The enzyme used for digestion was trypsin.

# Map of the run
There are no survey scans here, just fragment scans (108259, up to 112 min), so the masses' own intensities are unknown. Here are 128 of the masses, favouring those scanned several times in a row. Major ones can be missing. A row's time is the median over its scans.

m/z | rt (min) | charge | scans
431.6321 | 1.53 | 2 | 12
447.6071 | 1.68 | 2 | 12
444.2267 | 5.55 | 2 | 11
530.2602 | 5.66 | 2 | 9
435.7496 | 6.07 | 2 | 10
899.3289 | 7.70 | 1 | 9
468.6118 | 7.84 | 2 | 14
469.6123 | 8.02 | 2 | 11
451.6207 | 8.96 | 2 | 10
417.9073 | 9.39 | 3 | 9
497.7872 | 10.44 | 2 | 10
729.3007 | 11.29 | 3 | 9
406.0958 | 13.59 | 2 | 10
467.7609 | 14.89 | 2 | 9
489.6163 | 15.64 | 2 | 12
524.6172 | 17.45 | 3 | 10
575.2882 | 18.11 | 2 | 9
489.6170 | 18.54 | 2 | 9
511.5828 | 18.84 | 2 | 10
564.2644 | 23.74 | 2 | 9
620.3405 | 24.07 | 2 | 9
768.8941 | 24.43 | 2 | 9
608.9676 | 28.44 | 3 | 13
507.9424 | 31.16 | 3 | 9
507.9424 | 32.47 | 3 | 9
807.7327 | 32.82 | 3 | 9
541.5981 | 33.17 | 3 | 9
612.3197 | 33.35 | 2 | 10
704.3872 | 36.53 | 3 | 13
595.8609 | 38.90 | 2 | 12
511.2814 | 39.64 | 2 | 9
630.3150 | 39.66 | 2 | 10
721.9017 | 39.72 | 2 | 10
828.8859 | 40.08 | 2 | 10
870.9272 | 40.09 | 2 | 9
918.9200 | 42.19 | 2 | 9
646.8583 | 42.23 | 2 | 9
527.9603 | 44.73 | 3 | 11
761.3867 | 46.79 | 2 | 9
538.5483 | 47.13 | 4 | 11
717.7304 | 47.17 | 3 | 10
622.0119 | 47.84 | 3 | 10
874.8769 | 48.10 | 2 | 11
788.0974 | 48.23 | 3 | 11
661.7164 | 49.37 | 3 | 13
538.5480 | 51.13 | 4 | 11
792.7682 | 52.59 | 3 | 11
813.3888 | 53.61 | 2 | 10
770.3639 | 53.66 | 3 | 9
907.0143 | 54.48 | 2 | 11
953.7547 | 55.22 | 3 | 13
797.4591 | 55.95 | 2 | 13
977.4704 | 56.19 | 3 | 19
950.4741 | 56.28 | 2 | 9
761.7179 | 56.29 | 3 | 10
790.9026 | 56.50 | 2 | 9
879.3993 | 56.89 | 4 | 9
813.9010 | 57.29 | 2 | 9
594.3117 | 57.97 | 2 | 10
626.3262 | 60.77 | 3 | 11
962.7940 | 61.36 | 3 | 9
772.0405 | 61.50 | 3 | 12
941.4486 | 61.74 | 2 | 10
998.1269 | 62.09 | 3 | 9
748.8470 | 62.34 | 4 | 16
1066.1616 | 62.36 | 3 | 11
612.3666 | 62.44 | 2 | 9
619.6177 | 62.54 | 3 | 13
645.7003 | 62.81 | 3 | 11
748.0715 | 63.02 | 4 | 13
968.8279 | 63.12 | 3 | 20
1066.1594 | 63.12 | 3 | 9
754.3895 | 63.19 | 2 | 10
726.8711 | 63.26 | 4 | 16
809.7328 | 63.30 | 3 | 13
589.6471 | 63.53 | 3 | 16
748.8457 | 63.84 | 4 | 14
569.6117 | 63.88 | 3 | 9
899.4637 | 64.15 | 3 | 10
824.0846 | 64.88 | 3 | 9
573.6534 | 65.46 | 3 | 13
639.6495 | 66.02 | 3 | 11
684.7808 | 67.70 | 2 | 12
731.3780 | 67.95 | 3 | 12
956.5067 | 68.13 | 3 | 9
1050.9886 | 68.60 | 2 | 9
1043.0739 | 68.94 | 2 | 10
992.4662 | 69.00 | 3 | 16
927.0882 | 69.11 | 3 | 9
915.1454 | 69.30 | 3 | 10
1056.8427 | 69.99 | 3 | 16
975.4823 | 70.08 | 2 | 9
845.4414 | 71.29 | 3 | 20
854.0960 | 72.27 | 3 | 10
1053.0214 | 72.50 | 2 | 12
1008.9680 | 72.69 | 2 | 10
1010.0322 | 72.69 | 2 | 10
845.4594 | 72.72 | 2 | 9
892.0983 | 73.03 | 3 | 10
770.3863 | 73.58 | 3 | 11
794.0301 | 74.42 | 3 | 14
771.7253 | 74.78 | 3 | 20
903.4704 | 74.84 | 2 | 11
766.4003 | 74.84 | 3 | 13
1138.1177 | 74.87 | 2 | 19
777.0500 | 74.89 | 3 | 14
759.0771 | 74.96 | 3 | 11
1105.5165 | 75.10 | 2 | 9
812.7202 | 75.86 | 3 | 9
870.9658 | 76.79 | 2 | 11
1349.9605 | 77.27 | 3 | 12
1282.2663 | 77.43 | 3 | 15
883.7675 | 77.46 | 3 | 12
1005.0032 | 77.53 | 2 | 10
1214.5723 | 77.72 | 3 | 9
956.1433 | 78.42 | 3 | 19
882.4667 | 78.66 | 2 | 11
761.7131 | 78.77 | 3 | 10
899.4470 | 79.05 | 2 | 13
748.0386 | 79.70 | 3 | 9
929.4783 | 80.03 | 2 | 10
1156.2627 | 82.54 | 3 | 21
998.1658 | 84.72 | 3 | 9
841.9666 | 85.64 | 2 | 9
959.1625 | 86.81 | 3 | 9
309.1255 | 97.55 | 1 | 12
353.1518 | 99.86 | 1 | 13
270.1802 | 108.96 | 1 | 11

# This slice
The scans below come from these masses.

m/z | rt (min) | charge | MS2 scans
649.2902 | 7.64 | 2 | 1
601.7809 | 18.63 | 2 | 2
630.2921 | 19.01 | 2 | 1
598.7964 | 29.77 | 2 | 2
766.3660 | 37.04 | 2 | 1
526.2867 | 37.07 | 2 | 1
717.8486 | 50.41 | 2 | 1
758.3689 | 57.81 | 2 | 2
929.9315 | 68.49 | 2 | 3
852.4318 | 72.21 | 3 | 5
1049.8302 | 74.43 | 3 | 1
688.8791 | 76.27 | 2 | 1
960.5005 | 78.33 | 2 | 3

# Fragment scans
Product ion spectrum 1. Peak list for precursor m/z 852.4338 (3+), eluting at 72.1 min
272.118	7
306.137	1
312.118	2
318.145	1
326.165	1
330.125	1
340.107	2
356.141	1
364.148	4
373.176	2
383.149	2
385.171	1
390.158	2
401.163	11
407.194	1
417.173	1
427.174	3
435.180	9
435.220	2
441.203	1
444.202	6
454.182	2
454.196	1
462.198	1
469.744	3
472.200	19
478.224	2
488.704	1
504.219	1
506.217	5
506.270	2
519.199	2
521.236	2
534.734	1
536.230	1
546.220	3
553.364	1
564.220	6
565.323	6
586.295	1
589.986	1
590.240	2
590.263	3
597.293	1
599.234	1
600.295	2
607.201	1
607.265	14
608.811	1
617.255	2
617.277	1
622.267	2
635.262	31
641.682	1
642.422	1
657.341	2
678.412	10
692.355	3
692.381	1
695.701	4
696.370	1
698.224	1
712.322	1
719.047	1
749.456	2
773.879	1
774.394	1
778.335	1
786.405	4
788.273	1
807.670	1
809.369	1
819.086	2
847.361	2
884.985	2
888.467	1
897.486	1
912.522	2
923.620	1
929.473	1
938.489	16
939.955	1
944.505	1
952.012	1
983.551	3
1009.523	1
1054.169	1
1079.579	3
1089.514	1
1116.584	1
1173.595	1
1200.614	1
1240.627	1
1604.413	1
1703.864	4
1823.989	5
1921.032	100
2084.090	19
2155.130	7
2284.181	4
Annotated peaks: {"y8": 938.489, "y8^2": 469.744, "y9": 1009.523, "y17": 1823.989, "y18": 1921.032, "y19": 2084.090, "y20": 2155.130, "y21": 2284.181, "b4": 401.163, "b5": 472.200, "b6": 635.262, "y18-H2O^2": 952.012, "b4-H2O": 383.149, "b5-H2O": 454.196, "b6-H2O": 617.255, "YPG internal": 318.145, "EAY internal": 364.148}
Top hit: AEAEAYPGPSLIIAYAPC(+57.02)INHGIK (prob. 90%)

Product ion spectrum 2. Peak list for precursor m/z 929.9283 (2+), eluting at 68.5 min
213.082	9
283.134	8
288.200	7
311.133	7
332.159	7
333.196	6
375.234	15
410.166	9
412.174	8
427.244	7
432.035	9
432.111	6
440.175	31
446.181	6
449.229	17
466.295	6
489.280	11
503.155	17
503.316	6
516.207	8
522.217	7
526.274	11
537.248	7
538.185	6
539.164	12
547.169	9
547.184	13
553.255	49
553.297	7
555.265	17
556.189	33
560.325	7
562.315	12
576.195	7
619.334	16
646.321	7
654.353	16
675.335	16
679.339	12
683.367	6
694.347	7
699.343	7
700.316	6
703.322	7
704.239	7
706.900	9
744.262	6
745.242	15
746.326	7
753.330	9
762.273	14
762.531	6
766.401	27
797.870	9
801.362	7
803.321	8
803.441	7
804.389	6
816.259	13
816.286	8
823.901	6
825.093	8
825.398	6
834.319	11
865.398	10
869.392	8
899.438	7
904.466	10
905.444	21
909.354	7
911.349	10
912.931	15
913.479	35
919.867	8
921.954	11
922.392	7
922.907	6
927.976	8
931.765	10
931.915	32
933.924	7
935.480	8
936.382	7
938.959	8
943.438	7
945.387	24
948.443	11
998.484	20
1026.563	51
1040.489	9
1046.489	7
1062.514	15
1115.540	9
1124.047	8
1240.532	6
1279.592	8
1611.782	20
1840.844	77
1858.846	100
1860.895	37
Annotated peaks: {"y5": 449.229, "y6": 562.315, "y7": 619.334, "y8": 766.401, "y9": 913.479, "y10": 1026.563, "b5": 547.184, "b7": 762.273, "b11": 1240.532, "b7-H2O": 744.262, "b7-NH3": 745.242, "b8-NH3": 816.286}
Top hit: DMNGENTAIFFGLSGTGK (prob. 90%)

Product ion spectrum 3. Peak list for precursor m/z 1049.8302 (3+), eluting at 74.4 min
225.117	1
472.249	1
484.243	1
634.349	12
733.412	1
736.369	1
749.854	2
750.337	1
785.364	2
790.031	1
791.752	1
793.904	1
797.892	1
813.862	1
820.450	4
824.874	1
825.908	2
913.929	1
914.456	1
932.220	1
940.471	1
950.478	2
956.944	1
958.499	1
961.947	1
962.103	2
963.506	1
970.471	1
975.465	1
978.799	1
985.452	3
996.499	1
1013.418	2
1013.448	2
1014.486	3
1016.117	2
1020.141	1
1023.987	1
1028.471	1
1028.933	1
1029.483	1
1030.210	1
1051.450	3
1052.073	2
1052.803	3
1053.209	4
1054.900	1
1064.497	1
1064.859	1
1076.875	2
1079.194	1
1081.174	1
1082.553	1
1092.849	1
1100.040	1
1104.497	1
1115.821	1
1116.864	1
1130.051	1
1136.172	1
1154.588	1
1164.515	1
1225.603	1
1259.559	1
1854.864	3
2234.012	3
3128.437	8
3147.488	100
Annotated peaks: {"y6": 634.349, "y7": 733.412, "y8": 820.450, "b13^2": 749.854, "b14^2": 785.364, "b15^2": 813.862, "b21^2": 1164.515, "y4-NH3^2": 225.117, "y23-NH3^2": 1225.603}
Top hit: VYTDDSAAYRDIQAGNLDVMESVPAAFTK (prob. 60%)

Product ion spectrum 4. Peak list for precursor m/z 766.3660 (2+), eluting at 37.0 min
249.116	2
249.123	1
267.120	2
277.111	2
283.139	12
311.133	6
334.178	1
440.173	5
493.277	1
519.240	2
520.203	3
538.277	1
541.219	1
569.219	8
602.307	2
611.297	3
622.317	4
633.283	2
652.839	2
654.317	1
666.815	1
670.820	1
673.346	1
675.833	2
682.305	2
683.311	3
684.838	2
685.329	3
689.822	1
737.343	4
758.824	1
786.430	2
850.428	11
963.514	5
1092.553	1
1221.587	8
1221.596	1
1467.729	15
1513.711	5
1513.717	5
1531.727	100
Annotated peaks: {"y4": 493.277, "y5": 622.317, "y6": 737.343, "y7": 850.428, "y8": 963.514, "y9": 1092.553, "y10": 1221.596, "y10^2": 611.297, "y11^2": 684.838, "b2": 311.133, "b3": 440.173, "b4": 569.219, "b5": 682.305, "y6-CH4SO": 673.346, "y7-CH4SO": 786.430, "y11-CH4SO^2": 652.839, "y11-H2O^2": 675.833, "a2": 283.139, "precursor": 1531.727, "FEEL internal": 519.240, "DEM(+15.99)K internal": 520.203}
Top hit: YFEELIDEM(+15.99)KAK (prob. 99%)

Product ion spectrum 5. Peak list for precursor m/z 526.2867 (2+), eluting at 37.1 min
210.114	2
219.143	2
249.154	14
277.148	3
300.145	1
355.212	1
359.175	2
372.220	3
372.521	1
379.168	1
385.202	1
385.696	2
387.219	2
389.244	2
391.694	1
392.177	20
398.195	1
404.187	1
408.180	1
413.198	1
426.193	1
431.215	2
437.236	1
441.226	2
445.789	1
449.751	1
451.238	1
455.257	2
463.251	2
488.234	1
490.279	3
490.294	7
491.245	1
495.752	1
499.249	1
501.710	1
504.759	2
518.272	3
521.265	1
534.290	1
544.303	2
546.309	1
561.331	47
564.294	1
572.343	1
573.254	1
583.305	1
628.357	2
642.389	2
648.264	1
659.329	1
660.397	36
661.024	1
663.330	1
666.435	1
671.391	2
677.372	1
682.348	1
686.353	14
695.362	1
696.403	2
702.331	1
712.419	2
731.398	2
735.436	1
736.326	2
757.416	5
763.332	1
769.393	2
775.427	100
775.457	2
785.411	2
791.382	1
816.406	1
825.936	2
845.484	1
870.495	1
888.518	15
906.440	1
Annotated peaks: {"y3": 389.244, "y4": 490.294, "y5": 561.331, "y6": 660.397, "y7": 775.427, "b2": 277.148, "b3": 392.177, "b4": 491.245, "b6": 663.330, "y3-NH3": 372.220, "y5-NH3": 544.303, "y6-H2O": 642.389, "y7-H2O": 757.416, "y8-H2O": 870.495, "a2": 249.154, "a4": 463.251, "ATTL internal": 387.219}
Top hit: YLDVATTLR (prob. 99%)

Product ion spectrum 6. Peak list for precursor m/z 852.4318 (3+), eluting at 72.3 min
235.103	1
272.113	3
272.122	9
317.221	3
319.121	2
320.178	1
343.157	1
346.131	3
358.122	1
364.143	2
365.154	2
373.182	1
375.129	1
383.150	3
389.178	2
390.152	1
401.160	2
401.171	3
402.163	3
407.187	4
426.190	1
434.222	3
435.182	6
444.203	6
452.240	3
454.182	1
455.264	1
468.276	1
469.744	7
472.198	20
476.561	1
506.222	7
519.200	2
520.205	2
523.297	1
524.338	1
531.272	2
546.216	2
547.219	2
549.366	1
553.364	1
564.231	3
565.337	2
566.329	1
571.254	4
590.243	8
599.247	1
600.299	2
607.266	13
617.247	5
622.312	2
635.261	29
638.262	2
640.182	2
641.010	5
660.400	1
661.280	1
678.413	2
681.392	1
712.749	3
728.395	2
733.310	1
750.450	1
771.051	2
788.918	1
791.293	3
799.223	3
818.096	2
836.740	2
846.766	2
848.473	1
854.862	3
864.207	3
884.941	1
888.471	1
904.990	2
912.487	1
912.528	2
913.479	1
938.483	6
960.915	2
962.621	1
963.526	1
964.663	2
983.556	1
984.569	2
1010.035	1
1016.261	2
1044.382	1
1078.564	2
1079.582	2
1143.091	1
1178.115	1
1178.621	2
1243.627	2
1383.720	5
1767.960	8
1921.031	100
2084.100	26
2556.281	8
The same precursor as scan 1 and at about the same time. The peaks in common include scan 1's b4, b5, b6, y8, y8^2, y18 and y19.
Annotated peaks: {"y3": 317.221, "y6": 681.392, "y8": 938.483, "y8^2": 469.744, "y11": 1243.627, "y11^2": 622.312, "y17^2": 912.487, "y18": 1921.031, "y19": 2084.100, "y22^2": 1178.115, "b3": 272.122, "b4": 401.171, "b5": 472.198, "b6": 635.261, "b14": 1383.720, "b4-H2O": 383.150, "b5-H2O": 454.182, "b6-H2O": 617.247, "a5": 444.203, "a6": 607.266, "precursor-NH3^3": 846.766, "AYPG internal": 389.178, "AEAY internal": 435.182, "PSLII internal": 524.338, "y22^2 isotope": 1178.621}
Top hit: AEAEAYPGPSLIIAYAPC(+57.02)INHGIK (prob. 90%)

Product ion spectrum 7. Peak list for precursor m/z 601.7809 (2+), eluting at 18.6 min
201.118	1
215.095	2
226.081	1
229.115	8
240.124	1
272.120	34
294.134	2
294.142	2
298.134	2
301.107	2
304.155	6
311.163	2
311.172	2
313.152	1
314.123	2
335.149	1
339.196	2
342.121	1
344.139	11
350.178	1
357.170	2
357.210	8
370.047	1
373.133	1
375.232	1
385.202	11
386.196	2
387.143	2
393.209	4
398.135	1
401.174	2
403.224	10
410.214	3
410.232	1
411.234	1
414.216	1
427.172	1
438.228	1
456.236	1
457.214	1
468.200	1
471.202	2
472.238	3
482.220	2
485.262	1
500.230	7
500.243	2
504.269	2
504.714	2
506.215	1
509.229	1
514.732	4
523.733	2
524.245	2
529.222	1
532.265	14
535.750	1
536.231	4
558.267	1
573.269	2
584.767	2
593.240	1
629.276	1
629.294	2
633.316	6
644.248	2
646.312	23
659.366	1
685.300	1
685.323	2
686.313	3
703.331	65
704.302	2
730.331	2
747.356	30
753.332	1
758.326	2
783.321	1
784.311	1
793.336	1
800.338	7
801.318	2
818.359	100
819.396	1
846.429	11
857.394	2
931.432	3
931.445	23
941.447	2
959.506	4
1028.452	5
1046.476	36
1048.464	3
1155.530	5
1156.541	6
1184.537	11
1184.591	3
Annotated peaks: {"y2": 304.155, "y3": 403.224, "y4": 532.265, "y5": 646.312, "y6": 703.331, "y7": 818.359, "y8": 931.445, "y9": 1046.476, "y9^2": 523.733, "y10^2": 573.269, "b3": 272.120, "b4": 385.202, "b5": 500.230, "b8": 800.338, "b10": 1028.452, "y3-NH3": 386.196, "y5-NH3": 629.294, "y6-H2O": 685.323, "y6-NH3": 686.313, "y7-NH3": 801.318, "y7-NH3^2": 401.174, "y8-H2O^2": 457.214, "y9-H2O^2": 514.732, "b5-H2O": 482.220, "b8-NH3": 783.321, "a4": 357.210, "a5": 472.238, "DL internal": 229.115, "DLD internal": 344.139}
Top hit: GVDLDGNEVER (prob. 99%)

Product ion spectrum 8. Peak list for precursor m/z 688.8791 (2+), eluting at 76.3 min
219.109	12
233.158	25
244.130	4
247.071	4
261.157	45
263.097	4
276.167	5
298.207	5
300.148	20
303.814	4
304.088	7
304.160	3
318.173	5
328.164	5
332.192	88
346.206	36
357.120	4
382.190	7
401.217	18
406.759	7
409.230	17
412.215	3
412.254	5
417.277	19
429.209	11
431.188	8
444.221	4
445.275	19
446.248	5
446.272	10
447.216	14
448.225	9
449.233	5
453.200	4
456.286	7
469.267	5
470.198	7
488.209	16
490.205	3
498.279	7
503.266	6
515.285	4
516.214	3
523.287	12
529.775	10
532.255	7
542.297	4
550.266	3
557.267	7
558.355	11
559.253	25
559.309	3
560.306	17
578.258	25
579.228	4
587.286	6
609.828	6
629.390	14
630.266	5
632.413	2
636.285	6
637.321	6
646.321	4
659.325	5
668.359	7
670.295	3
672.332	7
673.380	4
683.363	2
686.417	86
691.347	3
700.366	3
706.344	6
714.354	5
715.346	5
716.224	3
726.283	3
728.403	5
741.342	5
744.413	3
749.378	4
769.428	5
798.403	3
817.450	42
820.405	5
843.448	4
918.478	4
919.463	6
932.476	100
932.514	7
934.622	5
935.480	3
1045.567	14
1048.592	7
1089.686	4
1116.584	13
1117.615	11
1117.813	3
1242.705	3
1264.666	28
Annotated peaks: {"y4": 346.206, "y6": 558.355, "y7": 629.390, "y8": 686.417, "y9": 817.450, "y9^2": 409.230, "y11": 1045.567, "y11^2": 523.287, "y12": 1116.584, "b2": 261.157, "b3": 332.192, "b4": 445.275, "b5": 560.306, "b6": 691.347, "b9": 932.476, "b5-H2O": 542.297, "a2": 233.158, "FA internal": 219.109, "DM internal": 247.071, "ALDM internal": 431.188, "FALD internal": 447.216}
Top hit: IFALDMGALVAGAK (prob. 85%); else LFALDMGALVAGAK (prob. 15%)
The I/L forms fit the peaks equally well.

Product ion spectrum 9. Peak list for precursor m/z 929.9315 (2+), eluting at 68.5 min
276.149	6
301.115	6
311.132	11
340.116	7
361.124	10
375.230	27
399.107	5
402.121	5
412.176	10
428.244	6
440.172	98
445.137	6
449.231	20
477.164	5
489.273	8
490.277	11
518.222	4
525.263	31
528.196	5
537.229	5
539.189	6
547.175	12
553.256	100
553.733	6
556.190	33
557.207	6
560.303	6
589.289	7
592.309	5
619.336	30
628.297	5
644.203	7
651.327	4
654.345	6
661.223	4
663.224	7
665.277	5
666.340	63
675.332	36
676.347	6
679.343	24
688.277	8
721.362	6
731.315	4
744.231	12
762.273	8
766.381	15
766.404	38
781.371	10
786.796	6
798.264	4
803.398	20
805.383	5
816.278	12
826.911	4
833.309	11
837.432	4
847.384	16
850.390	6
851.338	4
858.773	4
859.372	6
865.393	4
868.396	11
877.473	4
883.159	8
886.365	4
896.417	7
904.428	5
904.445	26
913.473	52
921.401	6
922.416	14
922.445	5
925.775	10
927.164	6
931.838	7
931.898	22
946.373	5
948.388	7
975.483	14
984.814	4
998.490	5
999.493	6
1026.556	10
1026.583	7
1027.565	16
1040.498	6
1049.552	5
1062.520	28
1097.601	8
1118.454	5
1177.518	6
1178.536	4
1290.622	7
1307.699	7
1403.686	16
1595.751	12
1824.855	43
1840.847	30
Same precursor as scan 2 and at about the same time. The peaks in common include scan 2's b5, b7, y5, y7, y8, y9 and y10.
Annotated peaks: {"y5": 449.231, "y7": 619.336, "y8": 766.404, "y9": 913.473, "y10": 1026.556, "y11": 1097.601, "y14^2": 721.362, "b3": 361.124, "b5": 547.175, "b6": 661.223, "b7": 762.273, "b8": 833.309, "b9": 946.373, "y16-NH3": 1595.751, "b6-NH3": 644.203, "b8-NH3": 816.278, "precursor-NH3^2": 921.401}
Top hit: DMNGENTAIFFGLSGTGK (prob. 99%)

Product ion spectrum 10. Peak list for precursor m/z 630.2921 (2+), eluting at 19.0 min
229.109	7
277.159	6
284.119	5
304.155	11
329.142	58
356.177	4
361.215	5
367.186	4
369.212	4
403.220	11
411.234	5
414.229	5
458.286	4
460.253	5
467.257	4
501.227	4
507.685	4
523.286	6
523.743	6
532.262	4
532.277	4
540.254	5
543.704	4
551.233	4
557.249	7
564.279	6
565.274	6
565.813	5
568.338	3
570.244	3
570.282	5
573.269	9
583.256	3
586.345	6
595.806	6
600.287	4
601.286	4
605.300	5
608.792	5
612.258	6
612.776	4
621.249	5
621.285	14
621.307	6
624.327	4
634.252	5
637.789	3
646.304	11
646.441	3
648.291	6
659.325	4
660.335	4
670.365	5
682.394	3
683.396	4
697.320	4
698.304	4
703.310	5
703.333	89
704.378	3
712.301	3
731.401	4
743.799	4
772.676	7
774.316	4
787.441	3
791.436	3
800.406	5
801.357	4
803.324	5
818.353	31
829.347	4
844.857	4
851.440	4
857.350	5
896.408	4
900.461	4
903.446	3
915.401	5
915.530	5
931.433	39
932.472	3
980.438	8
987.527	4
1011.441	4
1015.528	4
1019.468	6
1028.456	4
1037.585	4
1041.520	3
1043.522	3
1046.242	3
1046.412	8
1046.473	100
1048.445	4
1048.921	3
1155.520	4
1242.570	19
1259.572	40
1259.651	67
Against scan 7, this peptide measures about 57.02 Da heavier. Shared peaks include scan 7's y4, y5, y6, y7, y8, y9, y9^2 and y10^2. Moved by the same mass: scan 7's b3 to 329.142, b5 to 557.249, b8 to 857.350.
Annotated peaks: {"y2": 304.155, "y3": 403.220, "y4": 532.277, "y5": 646.304, "y6": 703.333, "y7": 818.353, "y8": 931.433, "y9": 1046.473, "y9^2": 523.743, "y10^2": 573.269, "b3": 329.142, "b5": 557.249, "b8": 857.350, "y9-H2O": 1028.456, "y10-H2O^2": 564.279, "precursor-H2O^2": 621.285, "precursor": 1259.572}
Top hit: (+57.02)-GVDLDGNEVER (prob. 85%)

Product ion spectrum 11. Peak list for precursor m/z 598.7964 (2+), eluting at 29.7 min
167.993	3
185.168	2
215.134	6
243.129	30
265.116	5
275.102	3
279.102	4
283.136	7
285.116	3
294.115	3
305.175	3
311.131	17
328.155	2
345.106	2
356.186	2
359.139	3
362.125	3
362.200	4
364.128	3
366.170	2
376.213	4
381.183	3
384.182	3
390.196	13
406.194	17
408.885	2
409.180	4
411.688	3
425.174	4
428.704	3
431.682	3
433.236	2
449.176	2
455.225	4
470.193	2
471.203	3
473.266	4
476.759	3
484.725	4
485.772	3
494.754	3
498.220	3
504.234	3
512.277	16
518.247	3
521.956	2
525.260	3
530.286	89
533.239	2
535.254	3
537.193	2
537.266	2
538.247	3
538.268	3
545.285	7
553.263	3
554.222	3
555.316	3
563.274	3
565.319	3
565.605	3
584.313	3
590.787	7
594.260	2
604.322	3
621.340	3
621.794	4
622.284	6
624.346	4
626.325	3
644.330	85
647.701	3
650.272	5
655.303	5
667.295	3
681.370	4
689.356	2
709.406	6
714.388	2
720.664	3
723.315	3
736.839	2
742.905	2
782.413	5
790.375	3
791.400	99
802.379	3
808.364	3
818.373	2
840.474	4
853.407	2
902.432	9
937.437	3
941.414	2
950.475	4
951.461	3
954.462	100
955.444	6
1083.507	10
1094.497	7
Annotated peaks: {"y3": 305.175, "y4": 362.200, "y5": 433.236, "y6": 530.286, "y7": 644.330, "y8": 791.400, "y9": 954.462, "y10": 1083.507, "b2": 243.129, "b3": 406.194, "b4": 553.263, "b5": 667.295, "y6-H2O": 512.277, "y7-H2O": 626.325, "y9-NH3": 937.437, "y10-H2O^2": 533.239, "b4-H2O": 535.254, "b5-NH3": 650.272, "b7-NH3": 818.373, "a2": 215.134, "NPA internal": 283.136, "PAGSA internal": 384.182, "EYFN internal": 554.222}
Top hit: LEYFNPAGSAK (prob. 99%)

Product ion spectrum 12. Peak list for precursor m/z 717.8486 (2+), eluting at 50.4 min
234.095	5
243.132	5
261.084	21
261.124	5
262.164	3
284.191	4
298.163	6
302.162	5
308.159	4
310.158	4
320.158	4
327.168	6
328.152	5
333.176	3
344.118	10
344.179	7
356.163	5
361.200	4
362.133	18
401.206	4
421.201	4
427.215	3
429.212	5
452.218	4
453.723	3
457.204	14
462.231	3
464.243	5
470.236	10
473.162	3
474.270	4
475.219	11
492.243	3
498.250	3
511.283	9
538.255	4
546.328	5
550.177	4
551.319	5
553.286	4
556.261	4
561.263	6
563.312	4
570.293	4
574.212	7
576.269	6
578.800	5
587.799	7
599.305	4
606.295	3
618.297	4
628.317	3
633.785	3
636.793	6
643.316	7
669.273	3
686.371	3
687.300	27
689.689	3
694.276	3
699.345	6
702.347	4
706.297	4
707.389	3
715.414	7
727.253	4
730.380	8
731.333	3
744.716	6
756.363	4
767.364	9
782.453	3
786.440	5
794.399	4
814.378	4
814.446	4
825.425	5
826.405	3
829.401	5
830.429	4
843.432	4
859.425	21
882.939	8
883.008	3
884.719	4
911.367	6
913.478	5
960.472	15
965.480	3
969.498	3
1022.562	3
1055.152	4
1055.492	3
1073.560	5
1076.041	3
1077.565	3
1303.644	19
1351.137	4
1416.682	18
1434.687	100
Annotated peaks: {"y3": 333.176, "y4": 470.236, "y6": 730.380, "y7": 859.425, "y8": 960.472, "y9": 1073.560, "y10^2": 587.799, "y11": 1303.644, "b2": 261.084, "b3": 362.133, "b4": 475.219, "b5": 576.269, "b8": 965.480, "y4-H2O": 452.218, "y5-H2O": 599.305, "y10-H2O^2": 578.800, "y11-H2O^2": 643.316, "b4-H2O": 457.204, "b6-H2O": 687.300, "precursor": 1434.687, "ETL internal": 344.179}
Top hit: METLTEIFHADK (prob. 99%)

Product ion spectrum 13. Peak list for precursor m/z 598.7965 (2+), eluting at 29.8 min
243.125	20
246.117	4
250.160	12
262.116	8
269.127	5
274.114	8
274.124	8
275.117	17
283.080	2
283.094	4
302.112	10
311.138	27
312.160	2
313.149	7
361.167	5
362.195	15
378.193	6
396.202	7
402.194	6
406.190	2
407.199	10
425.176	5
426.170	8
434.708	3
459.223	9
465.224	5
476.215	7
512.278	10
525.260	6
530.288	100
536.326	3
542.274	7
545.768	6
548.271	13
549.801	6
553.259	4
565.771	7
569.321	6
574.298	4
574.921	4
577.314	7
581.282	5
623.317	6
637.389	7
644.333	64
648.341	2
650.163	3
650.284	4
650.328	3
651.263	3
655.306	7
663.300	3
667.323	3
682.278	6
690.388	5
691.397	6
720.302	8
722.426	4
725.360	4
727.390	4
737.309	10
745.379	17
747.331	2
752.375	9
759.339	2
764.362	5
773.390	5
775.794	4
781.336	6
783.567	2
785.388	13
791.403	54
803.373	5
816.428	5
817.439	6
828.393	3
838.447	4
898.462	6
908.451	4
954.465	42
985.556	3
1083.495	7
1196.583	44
Same precursor as scan 11 and at about the same time. Shared peaks include scan 11's b3, b4, y4, y6, y7, y8, y9 and y10.
Annotated peaks: {"y4": 362.195, "y6": 530.288, "y7": 644.333, "y8": 791.403, "y8^2": 396.202, "y9": 954.465, "y10": 1083.495, "b3": 406.190, "b4": 553.259, "b6": 764.362, "y6-H2O": 512.278, "y8-H2O": 773.390, "b5-NH3": 650.284, "b6-NH3": 747.331, "a3": 378.193, "precursor": 1196.583, "PAGS internal": 313.149, "YFN internal": 425.176}
Top hit: LEYFNPAGSAK (prob. 99%)

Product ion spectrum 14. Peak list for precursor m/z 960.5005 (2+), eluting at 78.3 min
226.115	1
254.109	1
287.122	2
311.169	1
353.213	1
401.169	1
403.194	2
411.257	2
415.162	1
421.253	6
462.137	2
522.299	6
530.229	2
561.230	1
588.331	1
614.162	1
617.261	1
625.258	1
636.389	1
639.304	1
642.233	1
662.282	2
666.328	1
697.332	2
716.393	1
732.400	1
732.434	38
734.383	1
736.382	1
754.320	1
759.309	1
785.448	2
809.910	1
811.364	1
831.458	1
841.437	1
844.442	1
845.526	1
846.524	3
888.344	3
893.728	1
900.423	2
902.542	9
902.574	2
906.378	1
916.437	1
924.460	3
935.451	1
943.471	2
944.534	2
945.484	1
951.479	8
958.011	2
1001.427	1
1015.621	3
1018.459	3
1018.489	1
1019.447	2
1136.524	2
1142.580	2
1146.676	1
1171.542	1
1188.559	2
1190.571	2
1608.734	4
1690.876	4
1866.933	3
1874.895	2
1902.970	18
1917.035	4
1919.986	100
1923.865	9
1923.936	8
Annotated peaks: {"y3": 421.253, "y4": 522.299, "y6": 732.434, "y7": 845.526, "y8": 902.542, "y9": 1015.621, "y15": 1690.876, "b4": 401.169, "b6": 662.282, "b9": 1018.459, "b11": 1188.559, "b5-H2O": 530.229, "b7-NH3": 759.309, "b8-NH3": 888.344, "b9-NH3": 1001.427, "b11-NH3": 1171.542, "precursor-H2O^2": 951.479, "precursor": 1919.986, "PLTV internal": 411.257}
Top hit: TQGNFNNELGLPLTVFR (prob. 99%)

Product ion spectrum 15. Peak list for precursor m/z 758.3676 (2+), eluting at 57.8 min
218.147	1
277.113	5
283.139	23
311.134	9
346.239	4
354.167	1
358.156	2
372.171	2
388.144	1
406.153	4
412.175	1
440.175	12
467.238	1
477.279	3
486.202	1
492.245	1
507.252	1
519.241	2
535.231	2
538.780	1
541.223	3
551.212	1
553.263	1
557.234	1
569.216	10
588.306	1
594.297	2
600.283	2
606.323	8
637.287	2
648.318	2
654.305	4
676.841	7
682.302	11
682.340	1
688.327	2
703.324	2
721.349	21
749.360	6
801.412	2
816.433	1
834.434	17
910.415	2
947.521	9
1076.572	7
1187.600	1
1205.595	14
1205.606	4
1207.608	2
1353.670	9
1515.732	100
Against scan 4, the neutral mass is about 16.00 Da lighter. Shared peaks include scan 4's b2, b3, b4 and b5. Shifted by that mass: scan 4's y4 to 477.279, y5 to 606.323, y6 to 721.349, y7 to 834.434, y8 to 947.521.
Annotated peaks: {"y2": 218.147, "y3": 346.239, "y4": 477.279, "y5": 606.323, "y6": 721.349, "y7": 834.434, "y8": 947.521, "y9": 1076.572, "y9^2": 538.780, "y10": 1205.606, "y11^2": 676.841, "b2": 311.134, "b3": 440.175, "b4": 569.216, "b5": 682.302, "b7": 910.415, "y5-H2O": 588.306, "y7-H2O": 816.433, "y10-H2O": 1187.600, "y10-H2O^2": 594.297, "b4-H2O": 551.212, "a2": 283.139, "a4": 541.223, "a5": 654.305, "precursor-H2O^2": 749.360, "precursor": 1515.732, "FE internal": 277.113, "IDE internal": 358.156, "EEL internal": 372.171, "FEEL internal": 519.241}
Top hit: YFEELIDEMKAK (prob. 99%)

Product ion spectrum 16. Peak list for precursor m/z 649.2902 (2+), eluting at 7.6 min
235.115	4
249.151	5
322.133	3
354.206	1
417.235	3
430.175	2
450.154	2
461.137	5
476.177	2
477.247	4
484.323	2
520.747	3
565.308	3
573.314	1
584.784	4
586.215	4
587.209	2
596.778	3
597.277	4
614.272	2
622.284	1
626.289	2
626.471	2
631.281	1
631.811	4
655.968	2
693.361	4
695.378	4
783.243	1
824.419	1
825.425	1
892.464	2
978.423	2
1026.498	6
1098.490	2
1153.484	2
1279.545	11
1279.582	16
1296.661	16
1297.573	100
Annotated peaks: {"y4": 565.308, "y6": 693.361, "y9^2": 520.747, "y10^2": 584.784, "b4": 476.177, "b5-H2O": 587.209, "precursor": 1297.573}
Top hit: EQSMEAGDKFR (prob. 80%)

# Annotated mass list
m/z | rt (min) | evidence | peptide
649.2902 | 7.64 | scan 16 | EQSMEAGDKFR (uncertain)
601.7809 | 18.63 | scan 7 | GVDLDGNEVER
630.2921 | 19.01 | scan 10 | (+57.02)-GVDLDGNEVER
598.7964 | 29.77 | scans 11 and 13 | LEYFNPAGSAK
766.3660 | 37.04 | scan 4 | YFEELIDEM(+15.99)KAK
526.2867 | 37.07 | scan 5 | YLDVATTLR
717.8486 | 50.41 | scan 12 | METLTEIFHADK
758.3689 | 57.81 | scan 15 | YFEELIDEMKAK
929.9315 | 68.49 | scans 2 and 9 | DMNGENTAIFFGLSGTGK
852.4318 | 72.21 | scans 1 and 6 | AEAEAYPGPSLIIAYAPC(+57.02)INHGIK
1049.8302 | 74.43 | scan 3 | VYTDDSAAYRDIQAGNLDVMESVPAAFTK (uncertain)
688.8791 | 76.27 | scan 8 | IFALDMGALVAGAK
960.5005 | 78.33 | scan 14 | TQGNFNNELGLPLTVFR